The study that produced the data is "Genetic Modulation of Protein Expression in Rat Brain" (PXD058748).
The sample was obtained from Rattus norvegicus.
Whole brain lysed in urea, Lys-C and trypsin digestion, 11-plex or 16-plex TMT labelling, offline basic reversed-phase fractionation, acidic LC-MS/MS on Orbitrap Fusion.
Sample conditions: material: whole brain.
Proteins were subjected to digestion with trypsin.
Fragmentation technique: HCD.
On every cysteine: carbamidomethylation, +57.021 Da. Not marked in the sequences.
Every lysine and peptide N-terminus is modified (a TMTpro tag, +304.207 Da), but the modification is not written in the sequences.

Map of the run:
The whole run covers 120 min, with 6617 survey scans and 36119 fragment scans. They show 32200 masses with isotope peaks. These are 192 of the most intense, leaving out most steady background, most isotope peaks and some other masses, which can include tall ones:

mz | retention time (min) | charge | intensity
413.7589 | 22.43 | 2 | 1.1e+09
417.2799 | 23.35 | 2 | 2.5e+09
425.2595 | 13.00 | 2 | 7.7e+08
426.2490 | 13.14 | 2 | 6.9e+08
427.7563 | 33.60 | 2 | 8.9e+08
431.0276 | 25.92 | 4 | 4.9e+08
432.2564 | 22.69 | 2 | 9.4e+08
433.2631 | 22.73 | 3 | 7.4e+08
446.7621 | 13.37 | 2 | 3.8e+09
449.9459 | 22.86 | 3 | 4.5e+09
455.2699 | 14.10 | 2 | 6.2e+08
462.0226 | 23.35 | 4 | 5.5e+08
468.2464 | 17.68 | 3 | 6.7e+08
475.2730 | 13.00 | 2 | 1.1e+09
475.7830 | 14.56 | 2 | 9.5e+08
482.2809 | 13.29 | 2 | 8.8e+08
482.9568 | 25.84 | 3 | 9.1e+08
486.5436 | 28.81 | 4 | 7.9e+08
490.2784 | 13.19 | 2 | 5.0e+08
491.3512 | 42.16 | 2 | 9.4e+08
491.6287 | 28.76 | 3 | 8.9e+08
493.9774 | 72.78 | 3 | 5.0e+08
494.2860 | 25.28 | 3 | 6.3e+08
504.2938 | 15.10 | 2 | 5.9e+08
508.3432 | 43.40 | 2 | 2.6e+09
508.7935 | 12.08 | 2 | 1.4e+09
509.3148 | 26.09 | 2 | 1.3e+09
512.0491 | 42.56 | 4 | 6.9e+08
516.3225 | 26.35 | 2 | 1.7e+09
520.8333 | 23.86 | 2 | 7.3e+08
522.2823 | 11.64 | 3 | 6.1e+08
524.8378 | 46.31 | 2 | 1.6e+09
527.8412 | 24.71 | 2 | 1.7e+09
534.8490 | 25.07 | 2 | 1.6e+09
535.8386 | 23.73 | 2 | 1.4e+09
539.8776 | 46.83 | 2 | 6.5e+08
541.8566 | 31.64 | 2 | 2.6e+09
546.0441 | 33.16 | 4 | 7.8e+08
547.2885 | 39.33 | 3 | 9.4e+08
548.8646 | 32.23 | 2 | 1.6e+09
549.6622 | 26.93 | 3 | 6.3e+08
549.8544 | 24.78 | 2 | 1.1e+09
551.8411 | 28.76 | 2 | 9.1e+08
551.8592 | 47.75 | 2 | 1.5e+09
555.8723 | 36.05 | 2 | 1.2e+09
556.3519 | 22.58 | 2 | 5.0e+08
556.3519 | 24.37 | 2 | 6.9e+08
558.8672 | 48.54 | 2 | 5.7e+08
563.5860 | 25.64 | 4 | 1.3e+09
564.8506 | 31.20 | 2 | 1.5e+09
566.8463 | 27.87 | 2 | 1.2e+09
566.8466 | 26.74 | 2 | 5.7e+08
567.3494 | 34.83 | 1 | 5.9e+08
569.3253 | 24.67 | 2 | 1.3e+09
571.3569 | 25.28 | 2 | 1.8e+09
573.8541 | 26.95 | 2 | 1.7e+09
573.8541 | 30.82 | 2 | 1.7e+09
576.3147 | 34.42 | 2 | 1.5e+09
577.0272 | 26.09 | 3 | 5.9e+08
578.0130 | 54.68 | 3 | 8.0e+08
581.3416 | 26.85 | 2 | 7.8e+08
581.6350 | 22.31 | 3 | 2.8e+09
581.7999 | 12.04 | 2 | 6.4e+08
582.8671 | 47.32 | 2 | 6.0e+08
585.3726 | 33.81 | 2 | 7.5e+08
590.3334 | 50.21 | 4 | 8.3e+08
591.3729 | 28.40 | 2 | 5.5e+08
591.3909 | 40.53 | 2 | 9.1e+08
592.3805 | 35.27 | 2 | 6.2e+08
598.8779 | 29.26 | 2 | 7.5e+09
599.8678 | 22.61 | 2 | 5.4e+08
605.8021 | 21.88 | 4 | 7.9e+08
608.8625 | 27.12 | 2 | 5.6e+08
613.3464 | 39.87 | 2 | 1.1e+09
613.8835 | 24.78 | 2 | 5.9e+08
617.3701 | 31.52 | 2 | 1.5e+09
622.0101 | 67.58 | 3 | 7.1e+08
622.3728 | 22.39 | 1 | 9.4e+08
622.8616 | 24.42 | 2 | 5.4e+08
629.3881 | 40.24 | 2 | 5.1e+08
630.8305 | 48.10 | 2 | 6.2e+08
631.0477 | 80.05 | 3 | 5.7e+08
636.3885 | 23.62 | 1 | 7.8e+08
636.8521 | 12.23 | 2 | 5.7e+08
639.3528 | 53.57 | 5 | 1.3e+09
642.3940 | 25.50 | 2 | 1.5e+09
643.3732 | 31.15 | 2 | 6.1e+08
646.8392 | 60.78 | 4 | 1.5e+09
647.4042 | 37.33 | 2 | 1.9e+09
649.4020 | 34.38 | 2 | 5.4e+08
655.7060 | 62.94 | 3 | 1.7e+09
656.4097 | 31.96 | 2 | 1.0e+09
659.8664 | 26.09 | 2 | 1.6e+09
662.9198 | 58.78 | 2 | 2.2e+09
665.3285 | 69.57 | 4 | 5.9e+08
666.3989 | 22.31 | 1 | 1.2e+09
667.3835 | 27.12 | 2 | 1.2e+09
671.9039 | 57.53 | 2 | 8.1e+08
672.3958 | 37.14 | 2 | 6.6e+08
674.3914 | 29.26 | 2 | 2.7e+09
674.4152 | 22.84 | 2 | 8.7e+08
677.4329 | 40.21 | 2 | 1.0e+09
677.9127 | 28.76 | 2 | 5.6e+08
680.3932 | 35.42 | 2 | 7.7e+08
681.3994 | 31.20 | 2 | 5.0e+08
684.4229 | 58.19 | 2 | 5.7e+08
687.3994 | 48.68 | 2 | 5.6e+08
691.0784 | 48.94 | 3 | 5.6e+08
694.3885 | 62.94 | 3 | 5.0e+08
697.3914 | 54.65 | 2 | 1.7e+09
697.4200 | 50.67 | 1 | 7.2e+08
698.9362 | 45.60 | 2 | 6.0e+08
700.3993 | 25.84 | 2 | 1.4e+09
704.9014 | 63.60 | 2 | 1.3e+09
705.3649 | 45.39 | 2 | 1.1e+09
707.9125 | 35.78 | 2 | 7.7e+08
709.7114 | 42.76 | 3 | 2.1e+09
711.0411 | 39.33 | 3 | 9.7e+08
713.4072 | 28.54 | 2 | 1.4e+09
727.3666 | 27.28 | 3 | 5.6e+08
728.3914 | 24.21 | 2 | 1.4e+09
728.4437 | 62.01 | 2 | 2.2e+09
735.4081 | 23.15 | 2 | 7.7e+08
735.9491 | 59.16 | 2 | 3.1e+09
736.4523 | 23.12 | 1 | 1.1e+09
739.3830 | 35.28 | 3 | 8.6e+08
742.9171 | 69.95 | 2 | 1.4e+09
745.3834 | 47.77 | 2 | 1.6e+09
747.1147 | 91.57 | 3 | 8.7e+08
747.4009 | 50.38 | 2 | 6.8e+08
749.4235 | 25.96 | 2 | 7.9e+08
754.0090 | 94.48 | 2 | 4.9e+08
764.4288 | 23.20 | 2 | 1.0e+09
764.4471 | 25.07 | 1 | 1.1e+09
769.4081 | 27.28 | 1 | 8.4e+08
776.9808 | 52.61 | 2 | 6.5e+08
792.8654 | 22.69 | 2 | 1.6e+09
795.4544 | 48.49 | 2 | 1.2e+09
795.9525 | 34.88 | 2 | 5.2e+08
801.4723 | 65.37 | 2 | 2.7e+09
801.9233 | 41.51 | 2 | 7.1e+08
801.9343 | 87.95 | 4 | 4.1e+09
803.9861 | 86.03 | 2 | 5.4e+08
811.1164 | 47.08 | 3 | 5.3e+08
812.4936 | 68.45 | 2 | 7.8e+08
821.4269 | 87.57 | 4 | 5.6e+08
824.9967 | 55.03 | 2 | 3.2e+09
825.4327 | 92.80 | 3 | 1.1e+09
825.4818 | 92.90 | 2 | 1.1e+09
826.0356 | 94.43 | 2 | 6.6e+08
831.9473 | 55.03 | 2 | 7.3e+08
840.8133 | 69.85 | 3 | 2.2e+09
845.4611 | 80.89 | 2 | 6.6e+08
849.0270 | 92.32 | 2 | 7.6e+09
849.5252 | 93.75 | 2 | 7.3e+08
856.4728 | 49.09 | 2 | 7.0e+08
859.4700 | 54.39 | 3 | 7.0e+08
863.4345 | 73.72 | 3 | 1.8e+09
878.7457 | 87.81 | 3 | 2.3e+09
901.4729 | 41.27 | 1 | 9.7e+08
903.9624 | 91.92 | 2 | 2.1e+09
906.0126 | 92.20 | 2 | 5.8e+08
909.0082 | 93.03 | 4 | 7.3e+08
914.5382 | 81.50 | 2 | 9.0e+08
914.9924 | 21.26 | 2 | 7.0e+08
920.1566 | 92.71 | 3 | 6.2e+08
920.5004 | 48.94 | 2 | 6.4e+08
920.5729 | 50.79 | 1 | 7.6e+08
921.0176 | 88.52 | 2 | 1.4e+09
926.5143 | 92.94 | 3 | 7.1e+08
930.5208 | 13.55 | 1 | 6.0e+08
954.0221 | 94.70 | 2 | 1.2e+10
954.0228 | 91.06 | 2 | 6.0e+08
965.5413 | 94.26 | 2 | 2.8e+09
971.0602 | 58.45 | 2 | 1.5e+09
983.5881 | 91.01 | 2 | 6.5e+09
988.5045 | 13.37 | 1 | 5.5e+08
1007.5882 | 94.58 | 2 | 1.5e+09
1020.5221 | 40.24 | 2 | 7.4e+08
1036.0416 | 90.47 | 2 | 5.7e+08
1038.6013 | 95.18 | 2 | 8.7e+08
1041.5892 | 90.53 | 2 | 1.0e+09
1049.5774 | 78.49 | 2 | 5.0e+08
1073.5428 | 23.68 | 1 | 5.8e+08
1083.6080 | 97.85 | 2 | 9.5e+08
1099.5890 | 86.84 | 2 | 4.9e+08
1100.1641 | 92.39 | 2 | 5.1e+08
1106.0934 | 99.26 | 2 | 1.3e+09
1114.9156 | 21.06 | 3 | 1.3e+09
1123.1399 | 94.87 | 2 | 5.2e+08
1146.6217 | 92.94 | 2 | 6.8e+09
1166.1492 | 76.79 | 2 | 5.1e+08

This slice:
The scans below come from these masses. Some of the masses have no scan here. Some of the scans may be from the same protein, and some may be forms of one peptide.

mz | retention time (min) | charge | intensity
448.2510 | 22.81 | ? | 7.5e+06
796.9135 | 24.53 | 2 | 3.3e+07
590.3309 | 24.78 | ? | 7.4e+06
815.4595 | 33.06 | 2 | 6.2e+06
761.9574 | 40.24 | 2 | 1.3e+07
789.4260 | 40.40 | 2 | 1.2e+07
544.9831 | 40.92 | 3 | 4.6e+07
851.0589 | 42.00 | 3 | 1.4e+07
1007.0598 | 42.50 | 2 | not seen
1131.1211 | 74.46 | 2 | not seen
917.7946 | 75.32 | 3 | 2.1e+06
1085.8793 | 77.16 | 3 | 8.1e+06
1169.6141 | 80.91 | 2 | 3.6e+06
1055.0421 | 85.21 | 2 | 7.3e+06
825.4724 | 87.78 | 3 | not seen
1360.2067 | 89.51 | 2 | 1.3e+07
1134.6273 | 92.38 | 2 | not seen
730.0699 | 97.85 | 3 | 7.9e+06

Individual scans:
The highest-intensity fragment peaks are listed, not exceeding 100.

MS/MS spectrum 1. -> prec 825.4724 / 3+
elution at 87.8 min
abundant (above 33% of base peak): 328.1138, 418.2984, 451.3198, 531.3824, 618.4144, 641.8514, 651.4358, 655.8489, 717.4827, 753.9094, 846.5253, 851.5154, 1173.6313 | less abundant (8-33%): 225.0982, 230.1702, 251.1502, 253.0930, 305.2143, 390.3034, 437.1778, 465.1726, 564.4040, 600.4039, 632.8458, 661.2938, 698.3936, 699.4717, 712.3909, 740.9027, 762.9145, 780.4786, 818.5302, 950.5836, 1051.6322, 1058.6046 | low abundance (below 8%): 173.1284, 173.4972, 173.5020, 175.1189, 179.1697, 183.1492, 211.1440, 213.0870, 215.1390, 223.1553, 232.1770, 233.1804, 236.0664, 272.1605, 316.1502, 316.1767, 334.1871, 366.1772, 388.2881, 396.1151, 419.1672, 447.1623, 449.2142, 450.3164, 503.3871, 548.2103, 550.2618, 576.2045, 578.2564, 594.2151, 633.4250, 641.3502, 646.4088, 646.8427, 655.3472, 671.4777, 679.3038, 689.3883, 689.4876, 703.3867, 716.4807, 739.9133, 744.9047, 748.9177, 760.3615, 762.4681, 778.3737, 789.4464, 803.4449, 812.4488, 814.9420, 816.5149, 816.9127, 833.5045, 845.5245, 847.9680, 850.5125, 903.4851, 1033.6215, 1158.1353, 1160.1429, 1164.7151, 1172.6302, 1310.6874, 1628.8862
Peptide call: LLSVEPDDHLTVAESLK - very strong
Source protein: RCC1 and BTB domain-containing protein 2 (Rcbtb2, Q6P798)
Ions assigned:
213.09 internal PD
215.14 internal LT
223.16 internal HL-28
225.10 internal DH-28
251.15 internal HL
253.09 internal DH
272.16 internal TVA
305.21 whole tag
316.15 internal SVE
328.11 internal PDD
366.18 internal DHL
390.30 a1
418.30 b1
451.32 y1
465.17 internal PDDH
503.39 a2
531.38 b2
564.40 y2
578.26 internal PDDHL
600.40 b3-18
618.41 b3
633.43 y3-18
646.84 b9-18(2+)
651.44 y3
655.85 b9(2+)
679.30 internal PDDHLT
689.49 a4
699.47 b4-18
703.39 b10-18(2+)
712.39 b10(2+)
717.48 b4
753.91 b11-18(2+)
762.47 y4-18
762.91 b11(2+)
780.48 y4
803.44 b12-18(2+)
812.45 b12(2+)
814.94 y12(2+)
818.53 a5
833.50 y5-18
846.53 b5
847.97 b13(2+)
851.52 y5
903.49 b14-18(2+)
950.58 y6
1033.62 y7-18
1051.63 y7
1058.60 b7
1164.72 y8
1173.63 b8
1310.69 b9
1628.89 y12

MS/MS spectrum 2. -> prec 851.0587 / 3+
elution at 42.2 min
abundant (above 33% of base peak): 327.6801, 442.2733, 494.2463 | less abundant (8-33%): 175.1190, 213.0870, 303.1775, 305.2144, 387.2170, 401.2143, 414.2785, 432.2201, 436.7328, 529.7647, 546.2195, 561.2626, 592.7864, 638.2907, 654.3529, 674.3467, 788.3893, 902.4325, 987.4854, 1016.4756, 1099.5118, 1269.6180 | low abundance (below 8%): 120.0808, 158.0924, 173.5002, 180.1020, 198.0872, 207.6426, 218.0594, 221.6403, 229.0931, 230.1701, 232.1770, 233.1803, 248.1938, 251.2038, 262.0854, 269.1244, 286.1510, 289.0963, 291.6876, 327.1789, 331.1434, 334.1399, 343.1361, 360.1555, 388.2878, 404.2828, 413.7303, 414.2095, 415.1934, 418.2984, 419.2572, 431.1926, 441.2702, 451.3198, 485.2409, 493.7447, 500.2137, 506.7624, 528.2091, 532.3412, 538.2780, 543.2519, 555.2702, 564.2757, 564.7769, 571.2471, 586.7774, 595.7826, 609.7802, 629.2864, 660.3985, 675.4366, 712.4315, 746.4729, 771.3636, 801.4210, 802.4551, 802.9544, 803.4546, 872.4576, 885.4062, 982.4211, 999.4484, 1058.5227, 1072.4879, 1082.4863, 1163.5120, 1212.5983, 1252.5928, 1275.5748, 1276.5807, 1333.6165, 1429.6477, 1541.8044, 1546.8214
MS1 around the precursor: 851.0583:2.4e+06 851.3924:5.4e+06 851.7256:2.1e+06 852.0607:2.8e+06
Peptide call: HPDFADACGLM[+15.9949]NNNIEEQR - very strong
Source protein: Dynamin-1-like protein (Dnm1l, O35303)
Ions assigned:
120.08 F immonium
158.09 y1-17
175.12 y1
213.09 internal PD
218.06 internal CG
221.64 b1(2+)
229.09 internal NN
262.09 internal M[+15.9949]N
286.15 y2-17
289.10 internal ACG
303.18 y2
305.21 whole tag
327.68 b3(2+)
331.14 internal CGL
334.14 internal DFA
343.14 internal NNN
360.16 internal PDF
401.21 b4(2+)
414.21 y3-18
414.28 a1
415.19 y3-17
431.19 internal PDFA
432.22 y3
436.73 b5(2+)
442.27 b1
485.24 b6-18(2+)
494.25 b6(2+)
529.76 b7(2+)
543.25 y4-18
546.22 internal PDFAD
561.26 y4
609.78 b8(2+)
629.29 b9-18(2+)
638.29 b9(2+)
654.35 b3
674.35 y5
771.36 y6-17
788.39 y6
801.42 b4
872.46 b5
885.41 y7-17
902.43 y7
987.49 b6
999.45 y8-17
1016.48 y8
1058.52 b7
1099.51 y9-64
1163.51 y9
1212.60 y10-64
1269.62 y11-64
1275.57 b9
1276.58 b9 M+1
1333.62 y11
1429.65 y12-64

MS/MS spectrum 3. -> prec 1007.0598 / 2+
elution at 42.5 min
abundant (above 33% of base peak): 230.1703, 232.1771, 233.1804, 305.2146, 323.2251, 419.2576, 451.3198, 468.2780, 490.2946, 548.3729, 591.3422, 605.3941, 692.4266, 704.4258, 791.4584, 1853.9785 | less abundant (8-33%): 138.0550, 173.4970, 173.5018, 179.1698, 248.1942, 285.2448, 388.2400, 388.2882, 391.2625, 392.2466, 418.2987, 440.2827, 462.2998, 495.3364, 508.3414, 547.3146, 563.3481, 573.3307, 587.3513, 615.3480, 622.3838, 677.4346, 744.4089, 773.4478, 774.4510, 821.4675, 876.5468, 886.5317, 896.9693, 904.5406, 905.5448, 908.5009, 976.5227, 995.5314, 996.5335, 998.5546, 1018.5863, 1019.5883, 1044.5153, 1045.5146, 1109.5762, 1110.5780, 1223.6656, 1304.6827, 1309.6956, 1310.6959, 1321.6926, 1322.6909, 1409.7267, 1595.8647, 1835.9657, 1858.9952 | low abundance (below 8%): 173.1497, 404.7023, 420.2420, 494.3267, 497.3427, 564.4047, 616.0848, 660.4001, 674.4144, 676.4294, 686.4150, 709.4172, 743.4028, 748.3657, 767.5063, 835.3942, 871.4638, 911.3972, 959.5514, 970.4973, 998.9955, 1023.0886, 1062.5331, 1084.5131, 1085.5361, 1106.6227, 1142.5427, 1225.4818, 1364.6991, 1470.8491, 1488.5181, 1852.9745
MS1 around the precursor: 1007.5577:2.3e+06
Peptide call: NATLSLNSSESGPK - very strong
Source protein: Advillin (Avil, Q9WU06)
Ions assigned:
305.21 whole tag
391.26 a1
419.26 b1
451.32 y1
462.30 a2
490.29 b2
548.37 y2
563.35 a3
573.33 b3-18
591.34 b3
605.39 y3
674.41 y4-18
676.43 a4
686.42 b4-18
692.43 y4
704.43 b4
773.45 b5-18
791.46 b5
821.47 y5
876.55 a6
886.53 b6-18
904.54 b6
908.50 y6
995.53 y7
998.55 precursor-17(2+)
1018.59 b7
1019.59 b7 M+1
1109.58 y8
1309.70 y10
1321.69 b10
1322.69 b10 M+1

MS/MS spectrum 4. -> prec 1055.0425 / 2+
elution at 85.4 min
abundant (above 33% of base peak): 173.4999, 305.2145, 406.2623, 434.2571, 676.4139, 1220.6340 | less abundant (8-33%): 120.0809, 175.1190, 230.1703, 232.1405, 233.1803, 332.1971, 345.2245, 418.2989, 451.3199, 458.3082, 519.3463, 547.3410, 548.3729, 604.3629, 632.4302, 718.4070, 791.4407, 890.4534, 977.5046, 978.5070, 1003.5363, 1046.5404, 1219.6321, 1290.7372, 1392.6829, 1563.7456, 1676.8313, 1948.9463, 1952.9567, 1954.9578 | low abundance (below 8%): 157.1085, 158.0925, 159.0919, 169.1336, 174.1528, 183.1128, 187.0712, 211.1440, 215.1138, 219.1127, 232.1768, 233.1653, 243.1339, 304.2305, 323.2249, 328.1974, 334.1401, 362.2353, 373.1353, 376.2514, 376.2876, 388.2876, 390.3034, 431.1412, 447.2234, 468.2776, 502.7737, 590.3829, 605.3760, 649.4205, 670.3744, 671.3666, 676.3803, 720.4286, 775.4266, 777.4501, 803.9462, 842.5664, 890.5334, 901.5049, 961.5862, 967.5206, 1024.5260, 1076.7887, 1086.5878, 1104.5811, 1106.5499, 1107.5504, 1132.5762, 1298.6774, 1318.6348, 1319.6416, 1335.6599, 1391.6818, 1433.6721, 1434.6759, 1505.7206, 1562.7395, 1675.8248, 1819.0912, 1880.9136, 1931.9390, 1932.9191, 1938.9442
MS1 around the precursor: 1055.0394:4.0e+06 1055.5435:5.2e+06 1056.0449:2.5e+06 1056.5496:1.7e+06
Peptide call: ELGNGDIEGEDAFLLGR - very strong
Source protein: Leucine zipper protein 1 (Luzp1, Q9ESV1)
Ions assigned:
120.08 F immonium
157.11 y1-18
158.09 y1-17
175.12 y1
187.07 internal EG
215.11 y2-17
219.11 internal AF
232.14 y2
243.13 internal IE
305.21 whole tag
328.20 y3-17
332.20 internal AFL
334.14 internal DAF
345.22 y3
373.14 internal GEDA
406.26 a1
431.14 internal EGED
434.26 b1
447.22 internal DAFL
458.31 y4
519.35 a2
547.34 b2
604.36 b3
605.38 y5
676.41 y6
718.41 b4
775.43 b5
791.44 y7
890.45 b6
977.50 y9
978.51 y9 M+1
1003.54 b7
1104.58 a8
1106.55 y10
1132.58 b8
1219.63 y11
1318.63 b10
1319.64 b10 M+1
1391.68 y13
1433.67 b11
1434.68 b11 M+1
1505.72 y14
1562.74 y15
1675.82 y16
1676.83 y16 M+1

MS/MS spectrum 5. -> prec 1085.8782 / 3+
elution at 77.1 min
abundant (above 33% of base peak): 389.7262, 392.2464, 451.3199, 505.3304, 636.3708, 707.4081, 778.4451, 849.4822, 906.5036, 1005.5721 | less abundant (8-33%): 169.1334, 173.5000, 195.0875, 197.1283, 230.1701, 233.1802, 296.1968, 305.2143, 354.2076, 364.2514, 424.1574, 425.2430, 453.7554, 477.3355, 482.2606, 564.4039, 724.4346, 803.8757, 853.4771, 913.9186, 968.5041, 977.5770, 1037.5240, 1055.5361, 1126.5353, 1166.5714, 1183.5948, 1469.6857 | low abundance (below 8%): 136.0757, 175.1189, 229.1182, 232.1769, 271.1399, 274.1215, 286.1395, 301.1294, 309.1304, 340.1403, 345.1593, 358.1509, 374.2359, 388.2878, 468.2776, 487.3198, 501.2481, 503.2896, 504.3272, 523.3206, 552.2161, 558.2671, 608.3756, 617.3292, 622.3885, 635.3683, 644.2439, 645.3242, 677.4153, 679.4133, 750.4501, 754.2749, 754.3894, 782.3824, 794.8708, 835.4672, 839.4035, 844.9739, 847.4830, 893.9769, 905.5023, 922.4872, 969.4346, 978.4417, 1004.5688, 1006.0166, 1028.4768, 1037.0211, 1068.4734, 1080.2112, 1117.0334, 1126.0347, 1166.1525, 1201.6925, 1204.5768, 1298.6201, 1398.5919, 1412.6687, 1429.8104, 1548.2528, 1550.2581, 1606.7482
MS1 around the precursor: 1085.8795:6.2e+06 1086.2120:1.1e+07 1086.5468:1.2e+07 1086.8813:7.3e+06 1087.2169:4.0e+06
Peptide call: SIMAAAGVPVVEGYHGNDQSDECLK - very strong
Source protein: Methylcrotonoyl-CoA carboxylase subunit alpha, mitochondrial (Mccc1, Q5I0C3)
Ions assigned:
136.08 Y immonium
169.13 internal VP-28
195.09 internal HG
197.13 internal VP
229.12 internal VE
271.14 internal AAAG
274.12 internal CL
286.14 internal VEG
296.20 internal VPV
301.13 internal YH
305.21 whole tag
309.13 internal HGN
345.16 internal MAAA
354.21 y3-17(2+)
358.15 internal GYH
364.25 a1
392.25 b1
424.16 internal HGND
451.32 y1
477.34 a2
482.26 internal PVVEG
487.32 b2-18
505.33 b2
564.40 y2
608.38 a3
636.37 b3
645.32 internal PVVEGY
679.41 a4
707.41 b4
724.43 y3
750.45 a5
778.45 b5
794.87 y11-18(2+)
803.88 y11(2+)
835.47 y4-18
849.48 b6
853.48 y4
893.98 b15(2+)
906.50 b7
913.92 y13(2+)
922.49 b16(2+)
968.50 y5
969.43 y14-18(2+)
977.58 a8
978.44 y14(2+)
1005.57 b8
1037.02 b18(2+)
1037.52 y6-18
1055.54 y6
1080.21 precursor-17(3+)
1117.03 y17-18(2+)
1126.03 y17(2+)
1126.54 y17(2+) M+1
1166.57 y7-17
1183.59 y7
1201.69 b10
1298.62 y8
1412.67 y9
1429.81 b12
1469.69 y10
1606.75 y11

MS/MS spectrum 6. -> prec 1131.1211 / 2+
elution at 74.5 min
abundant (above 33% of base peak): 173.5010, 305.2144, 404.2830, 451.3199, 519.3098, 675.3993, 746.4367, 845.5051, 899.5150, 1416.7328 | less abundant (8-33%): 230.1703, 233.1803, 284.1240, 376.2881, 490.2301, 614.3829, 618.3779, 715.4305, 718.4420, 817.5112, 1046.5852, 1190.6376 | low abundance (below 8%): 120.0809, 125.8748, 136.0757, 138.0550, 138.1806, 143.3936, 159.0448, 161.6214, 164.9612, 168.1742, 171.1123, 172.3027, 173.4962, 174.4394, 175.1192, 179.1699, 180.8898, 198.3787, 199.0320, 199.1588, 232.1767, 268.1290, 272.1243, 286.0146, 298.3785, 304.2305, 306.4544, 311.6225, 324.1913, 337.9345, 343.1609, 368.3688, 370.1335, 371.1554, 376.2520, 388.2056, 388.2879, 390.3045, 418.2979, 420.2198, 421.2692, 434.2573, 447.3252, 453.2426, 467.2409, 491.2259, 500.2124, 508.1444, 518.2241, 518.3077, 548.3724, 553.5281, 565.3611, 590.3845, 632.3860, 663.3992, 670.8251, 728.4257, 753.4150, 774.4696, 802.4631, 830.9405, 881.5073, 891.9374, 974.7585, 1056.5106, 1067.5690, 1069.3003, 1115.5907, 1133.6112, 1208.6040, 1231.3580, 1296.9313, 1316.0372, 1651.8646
Peptide call: VDVGAVPEGSFPSTYK - very strong
Source protein: Protein Shroom2 (Shroom2, Q7TP36)
Ions assigned:
120.08 F immonium
136.08 Y immonium
171.11 internal AV
272.12 internal DVG
284.12 internal PEG
305.21 whole tag
343.16 internal DVGA
371.16 internal PEGS
376.29 a1
404.28 b1
451.32 y1
518.22 internal PEGSF
519.31 b2
590.38 a3
614.38 y2
618.38 b3
675.40 b4
715.43 y3
718.44 a5
728.43 b5-18
746.44 b5
802.46 y4
817.51 a6
845.51 b6
881.51 y5-18
899.52 y5
1046.59 y6
1133.61 y7
1190.64 y8
1416.73 y10

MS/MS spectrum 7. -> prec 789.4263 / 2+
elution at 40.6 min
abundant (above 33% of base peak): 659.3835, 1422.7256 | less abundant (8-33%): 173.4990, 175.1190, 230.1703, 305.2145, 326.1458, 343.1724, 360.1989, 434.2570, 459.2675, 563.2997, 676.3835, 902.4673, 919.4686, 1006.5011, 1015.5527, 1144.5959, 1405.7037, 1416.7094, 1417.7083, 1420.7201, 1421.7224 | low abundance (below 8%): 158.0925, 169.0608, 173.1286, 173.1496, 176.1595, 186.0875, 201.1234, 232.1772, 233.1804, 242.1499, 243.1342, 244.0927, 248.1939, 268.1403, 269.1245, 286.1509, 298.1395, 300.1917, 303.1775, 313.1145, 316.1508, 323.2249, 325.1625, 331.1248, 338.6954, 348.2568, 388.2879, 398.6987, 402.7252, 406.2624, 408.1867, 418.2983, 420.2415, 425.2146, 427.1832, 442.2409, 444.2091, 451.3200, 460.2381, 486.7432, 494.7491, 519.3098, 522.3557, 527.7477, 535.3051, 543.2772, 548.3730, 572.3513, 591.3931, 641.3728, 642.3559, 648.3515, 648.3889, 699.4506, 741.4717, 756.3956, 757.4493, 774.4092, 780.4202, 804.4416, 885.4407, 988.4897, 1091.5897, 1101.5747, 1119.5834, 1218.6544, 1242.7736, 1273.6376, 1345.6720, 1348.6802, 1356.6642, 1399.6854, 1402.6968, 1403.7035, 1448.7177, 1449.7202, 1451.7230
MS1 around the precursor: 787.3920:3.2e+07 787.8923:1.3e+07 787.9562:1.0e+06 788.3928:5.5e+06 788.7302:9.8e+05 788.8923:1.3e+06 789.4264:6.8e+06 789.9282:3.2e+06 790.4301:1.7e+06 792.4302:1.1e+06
Peptide call: EEIQDSLVGQR - very strong
Source protein: Serine/threonine-protein kinase MARK2 (Mark2, O08679)
Ions assigned:
158.09 y1-17
173.13 internal SL-28
175.12 y1
186.09 internal GQ
201.12 internal SL
242.15 internal IQ
243.13 internal EI
244.09 internal QD
286.15 y2-17
298.14 internal DSL-18
300.19 internal SLV
303.18 y2
305.21 whole tag
313.11 internal QDS-18
316.15 internal DSL
331.12 internal QDS
343.17 y3-17
360.20 y3
406.26 a1
434.26 b1
442.24 y4-17
444.21 internal IQDS
459.27 y4
535.31 a2
563.30 b2
572.35 y5
641.37 y6-18
642.36 y6-17
648.39 a3
659.38 y6
676.38 b3
756.40 y7-18
774.41 y7
780.42 precursor-18(2+)
804.44 b4
885.44 y8-17
902.47 y8
919.47 b5
988.49 b6-18
1006.50 b6
1015.55 y9
1091.59 a7
1101.57 b7-18
1119.58 b7
1144.60 y10
1218.65 b8

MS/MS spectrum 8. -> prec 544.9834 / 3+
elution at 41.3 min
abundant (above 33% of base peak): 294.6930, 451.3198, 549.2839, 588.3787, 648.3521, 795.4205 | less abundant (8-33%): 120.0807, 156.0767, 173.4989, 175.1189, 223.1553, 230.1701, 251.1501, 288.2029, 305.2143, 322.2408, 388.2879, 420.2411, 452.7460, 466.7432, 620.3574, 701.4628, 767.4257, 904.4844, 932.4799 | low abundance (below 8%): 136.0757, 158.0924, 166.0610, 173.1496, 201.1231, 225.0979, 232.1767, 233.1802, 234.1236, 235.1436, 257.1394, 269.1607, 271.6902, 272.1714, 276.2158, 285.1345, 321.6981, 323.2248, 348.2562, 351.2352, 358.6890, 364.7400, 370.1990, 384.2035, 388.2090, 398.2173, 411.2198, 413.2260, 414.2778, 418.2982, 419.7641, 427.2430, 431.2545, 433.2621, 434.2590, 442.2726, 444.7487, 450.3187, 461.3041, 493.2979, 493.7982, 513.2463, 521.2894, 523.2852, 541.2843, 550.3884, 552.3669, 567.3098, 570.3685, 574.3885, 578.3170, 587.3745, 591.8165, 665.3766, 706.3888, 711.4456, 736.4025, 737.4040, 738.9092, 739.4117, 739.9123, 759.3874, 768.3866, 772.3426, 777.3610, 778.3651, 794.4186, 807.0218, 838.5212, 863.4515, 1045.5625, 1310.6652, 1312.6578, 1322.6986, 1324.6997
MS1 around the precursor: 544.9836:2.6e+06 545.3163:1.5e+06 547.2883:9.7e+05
Peptide call: DEVFHIHK - very strong
Source protein: Nck-associated protein 1 (Nckap1, P55161)
Ions assigned:
120.08 F immonium
223.16 internal HI-28
251.15 internal HI
257.14 internal FH-28
285.13 internal FH
294.69 y2(2+)
305.21 whole tag
351.24 y3(2+)
384.20 internal VFH
388.21 internal HIH
398.22 internal FHI
419.76 y4(2+)
420.24 b1
451.32 y1
466.74 b5(2+)
493.30 y5(2+)
493.80 y5(2+) M+1
513.25 internal EVFH
521.29 a2
523.29 b6(2+)
549.28 b2
570.37 y2-18
588.38 y2
591.82 b7(2+)
620.36 a3
648.35 b3
701.46 y3
767.43 a4
795.42 b4
838.52 y4
904.48 a5
932.48 b5
1045.56 b6

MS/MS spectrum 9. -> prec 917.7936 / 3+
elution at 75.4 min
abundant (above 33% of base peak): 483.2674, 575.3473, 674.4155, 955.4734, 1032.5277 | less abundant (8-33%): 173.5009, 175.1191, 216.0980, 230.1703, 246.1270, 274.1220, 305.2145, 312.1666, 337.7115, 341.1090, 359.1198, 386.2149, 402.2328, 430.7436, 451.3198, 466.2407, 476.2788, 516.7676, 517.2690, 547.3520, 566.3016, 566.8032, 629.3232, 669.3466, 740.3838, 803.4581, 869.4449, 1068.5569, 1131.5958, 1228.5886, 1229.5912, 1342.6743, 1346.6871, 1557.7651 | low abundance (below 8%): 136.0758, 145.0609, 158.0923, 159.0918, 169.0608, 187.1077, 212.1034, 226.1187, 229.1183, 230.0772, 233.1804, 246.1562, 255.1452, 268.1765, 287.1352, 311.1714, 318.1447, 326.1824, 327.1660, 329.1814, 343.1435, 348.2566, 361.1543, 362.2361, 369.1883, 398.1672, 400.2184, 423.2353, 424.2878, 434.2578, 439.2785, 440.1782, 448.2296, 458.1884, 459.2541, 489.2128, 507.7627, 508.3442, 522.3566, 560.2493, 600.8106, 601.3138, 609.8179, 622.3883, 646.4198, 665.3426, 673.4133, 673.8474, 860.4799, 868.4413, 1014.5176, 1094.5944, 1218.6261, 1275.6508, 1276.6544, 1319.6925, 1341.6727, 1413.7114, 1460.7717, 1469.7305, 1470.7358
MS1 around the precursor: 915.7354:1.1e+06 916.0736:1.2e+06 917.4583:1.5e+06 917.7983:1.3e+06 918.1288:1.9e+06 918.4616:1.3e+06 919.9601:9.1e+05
Peptide call: GNVVEGGDVSGALCISQAWPGM[+15.9949]AR - strong
Source protein: Acetyl-coenzyme A synthetase (Acss1, D3ZZN3)
Ions assigned:
158.09 y1-17
159.09 W immonium
175.12 y1
216.10 internal SGA
230.08 internal GGD
246.16 y2
287.14 internal SQA
305.21 whole tag
311.17 internal ISQ-18
329.18 internal ISQ
343.14 internal CIS-18
359.12 internal EGGD
361.15 internal CIS
362.24 b1
386.21 y4-64
400.22 internal ISQA
459.25 b2-17
476.28 b2
483.27 y5-64
489.21 internal CISQ
547.35 a3
575.35 b3
646.42 a4
669.35 y6-64
674.42 b4
740.38 y7-64
803.46 b5
860.48 b6
868.44 y8-64
869.44 y8-64 M+1
955.47 y9-64
1014.52 b8-18
1032.53 b8
1068.56 y10-64
1131.60 b9
1218.63 b10
1228.59 y11-64
1229.59 y11-64 M+1
1275.65 b11
1276.65 b11 M+1
1341.67 y12-64
1342.67 y12-64 M+1
1346.69 b12
1469.73 y14-64
1470.74 y14-64 M+1

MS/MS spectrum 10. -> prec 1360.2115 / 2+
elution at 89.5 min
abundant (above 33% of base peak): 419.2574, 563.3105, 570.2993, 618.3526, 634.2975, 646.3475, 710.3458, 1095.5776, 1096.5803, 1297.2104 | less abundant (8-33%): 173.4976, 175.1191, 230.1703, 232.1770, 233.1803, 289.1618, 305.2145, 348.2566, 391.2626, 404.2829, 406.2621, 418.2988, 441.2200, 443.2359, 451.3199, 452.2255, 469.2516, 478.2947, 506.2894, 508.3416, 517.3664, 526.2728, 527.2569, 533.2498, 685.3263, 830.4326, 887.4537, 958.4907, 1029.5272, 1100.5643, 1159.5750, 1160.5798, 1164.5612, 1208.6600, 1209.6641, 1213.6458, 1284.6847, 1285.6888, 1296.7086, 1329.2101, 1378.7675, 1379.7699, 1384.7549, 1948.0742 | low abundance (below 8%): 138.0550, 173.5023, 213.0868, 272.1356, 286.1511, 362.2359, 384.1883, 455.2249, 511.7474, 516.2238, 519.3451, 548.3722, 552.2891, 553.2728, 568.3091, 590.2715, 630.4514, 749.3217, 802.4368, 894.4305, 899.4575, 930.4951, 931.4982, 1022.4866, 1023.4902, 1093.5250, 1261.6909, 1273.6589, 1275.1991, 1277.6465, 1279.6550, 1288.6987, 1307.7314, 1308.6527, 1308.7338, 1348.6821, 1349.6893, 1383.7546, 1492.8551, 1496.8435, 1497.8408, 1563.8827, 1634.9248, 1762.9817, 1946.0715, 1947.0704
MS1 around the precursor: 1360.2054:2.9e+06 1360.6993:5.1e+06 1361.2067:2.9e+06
Peptide call: NSGM[+15.9949]PSGAAAIAVLPVTLDTPM[+15.9949]NR - very strong
Source protein: Dihydropteridine reductase (Qdpr, P11348)
Ions assigned:
175.12 y1
272.14 y2-17
289.16 y2
305.21 whole tag
384.19 internal PSGAA
391.26 a1
419.26 b1
455.22 internal PSGAAA
469.25 y4-64
478.29 a2
506.29 b2
516.22 y4-17
533.25 y4
563.31 b3
570.30 y5-64
634.30 y5
646.35 b4-64
685.33 y6-64
710.35 b4
749.32 y6
830.43 b6-64
887.45 b7-64
894.43 b6
899.46 y8-64
958.49 b8-64
1022.49 b8
1023.49 b8 M+1
1029.53 b9-64
1093.53 b9
1095.58 y10-64
1096.58 y10-64 M+1
1100.56 b10-64
1159.58 y10
1164.56 b10
1208.66 y11-64
1209.66 y11-64 M+1
1213.65 b11-64
1277.65 b11
1284.68 b12-64
1285.69 b12-64 M+1
1307.73 y12-64
1308.73 y12-64 M+1
1348.68 b12
1349.69 b12 M+1
1378.77 y13-64
1379.77 y13-64 M+1
1383.75 b13-64
1384.75 b13-64 M+1
1496.84 b14-64
1497.84 b14-64 M+1
1946.07 y20-64
1947.07 y20-64 M+1
1948.07 y20-64 M+2

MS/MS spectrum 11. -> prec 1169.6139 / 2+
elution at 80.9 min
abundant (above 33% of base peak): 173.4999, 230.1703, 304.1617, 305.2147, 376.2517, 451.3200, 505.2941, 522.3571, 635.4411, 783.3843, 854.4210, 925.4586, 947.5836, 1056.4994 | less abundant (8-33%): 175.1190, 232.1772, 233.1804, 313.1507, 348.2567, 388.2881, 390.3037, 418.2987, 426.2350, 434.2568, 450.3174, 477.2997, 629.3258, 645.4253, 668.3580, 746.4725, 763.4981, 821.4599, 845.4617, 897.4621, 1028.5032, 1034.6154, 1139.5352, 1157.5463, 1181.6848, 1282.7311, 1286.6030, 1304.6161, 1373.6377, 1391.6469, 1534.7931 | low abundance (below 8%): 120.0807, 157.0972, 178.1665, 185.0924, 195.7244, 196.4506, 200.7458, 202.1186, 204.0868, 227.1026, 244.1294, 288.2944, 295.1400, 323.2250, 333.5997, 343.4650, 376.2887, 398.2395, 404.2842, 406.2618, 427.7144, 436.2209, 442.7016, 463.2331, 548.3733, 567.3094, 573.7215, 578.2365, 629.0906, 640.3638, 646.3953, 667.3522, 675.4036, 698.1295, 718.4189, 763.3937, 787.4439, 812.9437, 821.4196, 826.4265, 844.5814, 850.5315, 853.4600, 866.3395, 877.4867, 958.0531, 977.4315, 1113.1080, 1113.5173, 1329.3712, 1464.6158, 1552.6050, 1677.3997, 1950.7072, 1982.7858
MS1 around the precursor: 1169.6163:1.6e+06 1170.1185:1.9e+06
Peptide call: AEYDAAMTFSPSQIAK - very strong
Source protein: Arylsulfatase A (Arsa, F7FF93)
Ions assigned:
120.08 F immonium
157.10 internal SP-28
185.09 internal SP
295.14 internal PSQ-18
305.21 whole tag
313.15 internal PSQ
348.26 a1
376.25 b1
426.24 internal PSQI
451.32 y1
477.30 a2
505.29 b2
522.36 y2
635.44 y3
640.36 a3
668.36 b3
746.47 y4-17
763.50 y4
783.38 b4
826.43 a5
850.53 y5
854.42 b5
897.46 a6
925.46 b6
947.58 y6
1028.50 a7
1034.62 y7
1056.50 b7
1139.54 b8-18
1157.55 b8
1181.68 y8
1282.73 y9
1286.60 b9-18
1304.62 b9
1373.64 b10-18
1391.65 b10

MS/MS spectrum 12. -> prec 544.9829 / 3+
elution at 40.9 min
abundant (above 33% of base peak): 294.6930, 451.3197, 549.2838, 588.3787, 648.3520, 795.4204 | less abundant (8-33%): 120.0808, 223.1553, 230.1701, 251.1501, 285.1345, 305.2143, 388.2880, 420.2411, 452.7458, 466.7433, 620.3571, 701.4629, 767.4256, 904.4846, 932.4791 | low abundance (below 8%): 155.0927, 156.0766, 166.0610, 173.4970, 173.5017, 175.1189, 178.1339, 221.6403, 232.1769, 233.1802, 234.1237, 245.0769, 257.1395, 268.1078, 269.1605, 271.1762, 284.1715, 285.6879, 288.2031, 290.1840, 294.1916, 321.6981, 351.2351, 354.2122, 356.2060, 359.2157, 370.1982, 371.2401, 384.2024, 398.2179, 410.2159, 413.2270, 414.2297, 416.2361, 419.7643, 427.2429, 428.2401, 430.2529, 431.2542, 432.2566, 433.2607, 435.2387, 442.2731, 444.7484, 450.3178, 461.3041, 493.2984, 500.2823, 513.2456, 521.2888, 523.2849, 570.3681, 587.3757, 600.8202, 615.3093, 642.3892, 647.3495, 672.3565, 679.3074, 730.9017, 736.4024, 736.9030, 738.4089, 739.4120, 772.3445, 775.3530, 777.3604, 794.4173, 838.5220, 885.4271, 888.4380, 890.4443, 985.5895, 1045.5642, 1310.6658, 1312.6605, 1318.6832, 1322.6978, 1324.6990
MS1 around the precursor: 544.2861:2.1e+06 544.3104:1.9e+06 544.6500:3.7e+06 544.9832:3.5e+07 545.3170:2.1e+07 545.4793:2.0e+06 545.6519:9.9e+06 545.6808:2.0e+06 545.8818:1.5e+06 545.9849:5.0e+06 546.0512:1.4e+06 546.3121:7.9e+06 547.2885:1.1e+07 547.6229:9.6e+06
Same precursor as scan 8 and at about the same time. The peaks in common include scan 8's y1, y2, y2(2+), y3, y3(2+), y4, y4(2+) and y5(2+).
Peptide call: DEVFHIHK - very strong
Source protein: Nck-associated protein 1 (Nckap1, P55161)
Ions assigned:
120.08 F immonium
223.16 internal HI-28
251.15 internal HI
257.14 internal FH-28
285.13 internal FH
294.69 y2(2+)
305.21 whole tag
351.24 y3(2+)
384.20 internal VFH
398.22 internal FHI
419.76 y4(2+)
420.24 b1
451.32 y1
466.74 b5(2+)
493.30 y5(2+)
513.25 internal EVFH
521.29 a2
523.28 b6(2+)
549.28 b2
570.37 y2-18
588.38 y2
620.36 a3
648.35 b3
701.46 y3
767.43 a4
795.42 b4
838.52 y4
904.48 a5
932.48 b5
985.59 y5
1045.56 b6

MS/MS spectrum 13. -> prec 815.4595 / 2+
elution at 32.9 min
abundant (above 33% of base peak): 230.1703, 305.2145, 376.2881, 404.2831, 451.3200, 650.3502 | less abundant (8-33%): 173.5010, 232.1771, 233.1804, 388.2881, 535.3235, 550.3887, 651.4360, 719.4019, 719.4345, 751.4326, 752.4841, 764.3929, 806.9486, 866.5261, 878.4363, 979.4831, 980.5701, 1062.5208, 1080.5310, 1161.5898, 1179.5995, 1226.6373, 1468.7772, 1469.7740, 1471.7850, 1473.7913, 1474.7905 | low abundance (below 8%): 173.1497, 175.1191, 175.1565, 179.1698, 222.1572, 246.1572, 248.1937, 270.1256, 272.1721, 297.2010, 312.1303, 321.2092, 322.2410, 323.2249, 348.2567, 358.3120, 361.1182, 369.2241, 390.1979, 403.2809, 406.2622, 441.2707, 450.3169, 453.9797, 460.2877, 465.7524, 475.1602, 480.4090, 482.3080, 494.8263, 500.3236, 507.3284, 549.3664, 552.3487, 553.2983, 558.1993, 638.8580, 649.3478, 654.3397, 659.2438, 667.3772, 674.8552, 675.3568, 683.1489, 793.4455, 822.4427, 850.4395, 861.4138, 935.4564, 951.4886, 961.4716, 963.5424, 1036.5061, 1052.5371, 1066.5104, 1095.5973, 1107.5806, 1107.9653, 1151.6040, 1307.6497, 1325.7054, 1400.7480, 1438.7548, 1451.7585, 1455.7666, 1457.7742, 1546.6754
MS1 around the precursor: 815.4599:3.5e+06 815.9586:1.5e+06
Peptide call: VMDNNTTVK - very strong
Source protein: Protein Shroom2 (Shroom2, Q7TP36)
Ions assigned:
305.21 whole tag
361.12 internal MDN
376.29 a1
404.28 b1
451.32 y1
475.16 internal MDNN
507.33 a2
535.32 b2
550.39 y2
650.35 b3
651.44 y3
752.48 y4
764.39 b4
806.95 precursor-17(2+)
850.44 a5
861.41 b5-17
866.53 y5
878.44 b5
951.49 a6
961.47 b6-18
963.54 y6-17
979.48 b6
980.57 y6
1052.54 a7
1062.52 b7-18
1080.53 b7
1095.60 y7
1151.60 a8
1161.59 b8-18
1179.60 b8
1226.64 y8

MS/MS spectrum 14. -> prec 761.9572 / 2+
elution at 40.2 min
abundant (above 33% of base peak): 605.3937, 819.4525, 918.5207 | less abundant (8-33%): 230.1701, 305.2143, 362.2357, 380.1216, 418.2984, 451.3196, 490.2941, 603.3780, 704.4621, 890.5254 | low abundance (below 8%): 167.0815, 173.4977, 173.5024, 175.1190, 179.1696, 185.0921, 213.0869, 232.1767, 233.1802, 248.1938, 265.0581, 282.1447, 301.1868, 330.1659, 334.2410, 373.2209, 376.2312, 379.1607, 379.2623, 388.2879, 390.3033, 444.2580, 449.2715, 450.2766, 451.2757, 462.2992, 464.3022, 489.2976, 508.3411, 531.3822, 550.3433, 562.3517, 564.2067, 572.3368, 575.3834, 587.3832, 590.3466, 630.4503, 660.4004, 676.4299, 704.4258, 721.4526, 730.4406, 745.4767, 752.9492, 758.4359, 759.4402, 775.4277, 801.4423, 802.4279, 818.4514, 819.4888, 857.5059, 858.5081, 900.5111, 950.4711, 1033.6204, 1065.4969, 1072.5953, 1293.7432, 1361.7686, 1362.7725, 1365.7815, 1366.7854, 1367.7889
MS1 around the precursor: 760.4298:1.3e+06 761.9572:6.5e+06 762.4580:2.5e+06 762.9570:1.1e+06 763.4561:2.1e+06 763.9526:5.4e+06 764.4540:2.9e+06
Peptide call: GQLTDVPGK - very strong
Source protein: Lysophospholipid acyltransferase 5 (Lpcat3, Q5FVN0)
Ions assigned:
305.21 whole tag
330.17 internal LTD
334.24 a1
362.24 b1
451.32 y1
462.30 a2
490.29 b2
508.34 y2
572.34 y8-18(2+)
575.38 a3
587.38 y3-18
603.38 b3
605.39 y3
676.43 a4
704.43 b4
704.46 y4
752.95 precursor-18(2+)
801.44 b5-18
802.43 b5-17
819.45 b5
819.49 y5
890.53 a6
900.51 b6-18
918.52 b6
1033.62 y7
1072.60 b8

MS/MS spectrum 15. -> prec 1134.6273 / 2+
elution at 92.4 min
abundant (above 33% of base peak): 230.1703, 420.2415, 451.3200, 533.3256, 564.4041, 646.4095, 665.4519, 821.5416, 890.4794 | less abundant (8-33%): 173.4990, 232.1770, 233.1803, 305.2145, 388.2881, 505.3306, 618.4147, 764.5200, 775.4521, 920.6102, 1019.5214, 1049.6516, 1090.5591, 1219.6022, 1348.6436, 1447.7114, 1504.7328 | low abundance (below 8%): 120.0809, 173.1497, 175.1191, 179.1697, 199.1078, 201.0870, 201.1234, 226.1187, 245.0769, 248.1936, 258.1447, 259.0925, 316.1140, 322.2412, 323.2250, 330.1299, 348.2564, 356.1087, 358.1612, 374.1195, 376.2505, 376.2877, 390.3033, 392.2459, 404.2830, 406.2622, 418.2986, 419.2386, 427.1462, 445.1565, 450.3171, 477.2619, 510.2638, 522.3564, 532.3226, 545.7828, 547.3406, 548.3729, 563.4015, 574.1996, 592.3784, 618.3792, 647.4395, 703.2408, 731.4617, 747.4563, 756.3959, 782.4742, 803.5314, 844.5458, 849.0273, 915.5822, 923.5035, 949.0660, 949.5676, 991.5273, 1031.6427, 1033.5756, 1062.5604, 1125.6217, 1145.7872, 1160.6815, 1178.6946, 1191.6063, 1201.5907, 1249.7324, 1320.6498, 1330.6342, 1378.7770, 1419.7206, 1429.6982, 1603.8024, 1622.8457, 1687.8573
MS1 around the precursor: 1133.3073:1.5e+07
Peptide call: DLIEDEAEEVGVTLK - very strong
Source protein: Interleukin-1 receptor-associated kinase 1 (Irak1, A0A0G2JYX9)
Ions assigned:
201.09 internal EA
201.12 internal VT
245.08 internal ED
258.14 internal GVT
259.09 internal EE
305.21 whole tag
316.11 internal DEA
330.13 internal EAE
356.11 internal EDE-18
358.16 internal IED
374.12 internal EDE
392.25 a1
420.24 b1
445.16 internal EDEA
451.32 y1
505.33 a2
533.33 b2
564.40 y2
618.41 a3
646.41 b3
647.44 y3-18
665.45 y3
747.46 a4
764.52 y4
775.45 b4
803.53 y5-18
821.54 y5
890.48 b5
920.61 y6
991.53 a6
1019.52 b6
1031.64 y7-18
1049.65 y7
1062.56 a7
1090.56 b7
1125.62 precursor-18(2+)
1160.68 y8-18
1178.69 y8
1191.61 a8
1201.59 b8-18
1219.60 b8
1249.73 y9
1320.65 a9
1330.63 b9-18
1348.64 b9
1378.78 y10
1419.72 a10
1429.70 b10-18
1447.71 b10
1504.73 b11
1603.80 b12
1622.85 y12

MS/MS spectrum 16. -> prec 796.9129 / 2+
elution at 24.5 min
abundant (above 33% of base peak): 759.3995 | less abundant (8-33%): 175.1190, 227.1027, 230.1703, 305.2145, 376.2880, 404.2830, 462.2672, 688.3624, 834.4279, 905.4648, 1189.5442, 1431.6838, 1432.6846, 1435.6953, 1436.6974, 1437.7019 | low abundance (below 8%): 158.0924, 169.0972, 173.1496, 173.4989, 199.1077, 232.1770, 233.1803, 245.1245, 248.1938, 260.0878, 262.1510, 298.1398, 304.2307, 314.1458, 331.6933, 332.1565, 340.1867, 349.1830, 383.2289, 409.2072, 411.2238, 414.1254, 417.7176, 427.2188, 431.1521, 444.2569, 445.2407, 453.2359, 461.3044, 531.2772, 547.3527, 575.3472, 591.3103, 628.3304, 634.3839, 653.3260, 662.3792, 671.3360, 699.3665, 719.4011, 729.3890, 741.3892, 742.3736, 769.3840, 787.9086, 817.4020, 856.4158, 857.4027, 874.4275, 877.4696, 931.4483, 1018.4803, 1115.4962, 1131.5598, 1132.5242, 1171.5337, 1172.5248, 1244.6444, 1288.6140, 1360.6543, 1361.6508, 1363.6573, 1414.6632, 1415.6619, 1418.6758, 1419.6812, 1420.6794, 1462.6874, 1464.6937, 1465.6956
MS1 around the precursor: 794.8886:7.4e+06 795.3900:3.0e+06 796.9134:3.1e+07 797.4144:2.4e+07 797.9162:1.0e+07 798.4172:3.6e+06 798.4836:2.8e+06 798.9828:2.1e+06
Peptide call: VGNSGDAPELSSR - very strong
Source protein: Leucine zipper protein 1 (Luzp1, Q9ESV1)
Ions assigned:
158.09 y1-17
169.10 internal AP
175.12 y1
199.11 internal PE-28
227.10 internal PE
245.12 y2-17
260.09 internal SGD
262.15 y2
298.14 internal APE
305.21 whole tag
332.16 y3-17
340.19 internal PEL
349.18 y3
376.29 a1
404.28 b1
411.22 internal APEL
427.22 internal PELS
444.26 y4-18
445.24 y4-17
461.30 b2
462.27 y4
547.35 a3
575.35 b3
591.31 y5
634.38 a4
662.38 b4
671.34 y6-17
688.36 y6
719.40 b5
741.39 y7-18
742.37 y7-17
759.40 y7
787.91 precursor-18(2+)
817.40 b6-17
834.43 b6
856.42 y8-18
857.40 y8-17
874.43 y8
877.47 a7
905.46 b7
931.45 y9
1018.48 y10
1115.50 y11-17
1131.56 b9
1132.52 y11
1171.53 y12-18
1172.52 y12-17
1189.54 y12
1244.64 b10

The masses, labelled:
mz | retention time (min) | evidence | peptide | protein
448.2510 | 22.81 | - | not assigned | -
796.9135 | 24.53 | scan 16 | VGNSGDAPELSSR | Luzp1
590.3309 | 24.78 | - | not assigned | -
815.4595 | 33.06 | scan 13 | VMDNNTTVK | Shroom2
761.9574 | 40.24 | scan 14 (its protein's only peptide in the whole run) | GQLTDVPGK | Lpcat3 (rests on one peptide)
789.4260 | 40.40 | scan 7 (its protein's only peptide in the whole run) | EEIQDSLVGQR | Mark2 (rests on one peptide)
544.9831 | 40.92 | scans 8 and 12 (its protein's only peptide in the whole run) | DEVFHIHK | Nckap1 (rests on one peptide)
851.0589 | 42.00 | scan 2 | HPDFADACGLM[+15.9949]NNNIEEQR | Dnm1l
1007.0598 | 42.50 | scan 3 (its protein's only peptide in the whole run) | NATLSLNSSESGPK | Avil (rests on one peptide)
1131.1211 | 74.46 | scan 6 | VDVGAVPEGSFPSTYK | Shroom2
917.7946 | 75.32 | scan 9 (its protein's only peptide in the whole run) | GNVVEGGDVSGALCISQAWPGM[+15.9949]AR | Acss1 (rests on one peptide)
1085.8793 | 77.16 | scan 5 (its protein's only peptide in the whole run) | SIMAAAGVPVVEGYHGNDQSDECLK | Mccc1 (rests on one peptide)
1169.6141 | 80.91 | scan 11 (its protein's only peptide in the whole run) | AEYDAAMTFSPSQIAK | Arsa (rests on one peptide)
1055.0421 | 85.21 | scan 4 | ELGNGDIEGEDAFLLGR | Luzp1
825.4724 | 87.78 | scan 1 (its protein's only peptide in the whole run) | LLSVEPDDHLTVAESLK | Rcbtb2 (rests on one peptide)
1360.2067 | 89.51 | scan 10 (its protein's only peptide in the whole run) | NSGM[+15.9949]PSGAAAIAVLPVTLDTPM[+15.9949]NR | Qdpr (rests on one peptide)
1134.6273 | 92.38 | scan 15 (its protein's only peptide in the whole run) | DLIEDEAEEVGVTLK | Irak1 (rests on one peptide)
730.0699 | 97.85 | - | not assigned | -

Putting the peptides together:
- Scans 4 and 16: 2 peptides of Leucine zipper protein 1 (Luzp1, Q9ESV1). These scans cover residues 353-369 and 977-989 of its 1051 residues.
- Scans 6 and 13: 2 peptides of Protein Shroom2 (Shroom2, Q7TP36). These scans cover residues 557-572 and 977-985 of its 1423 residues.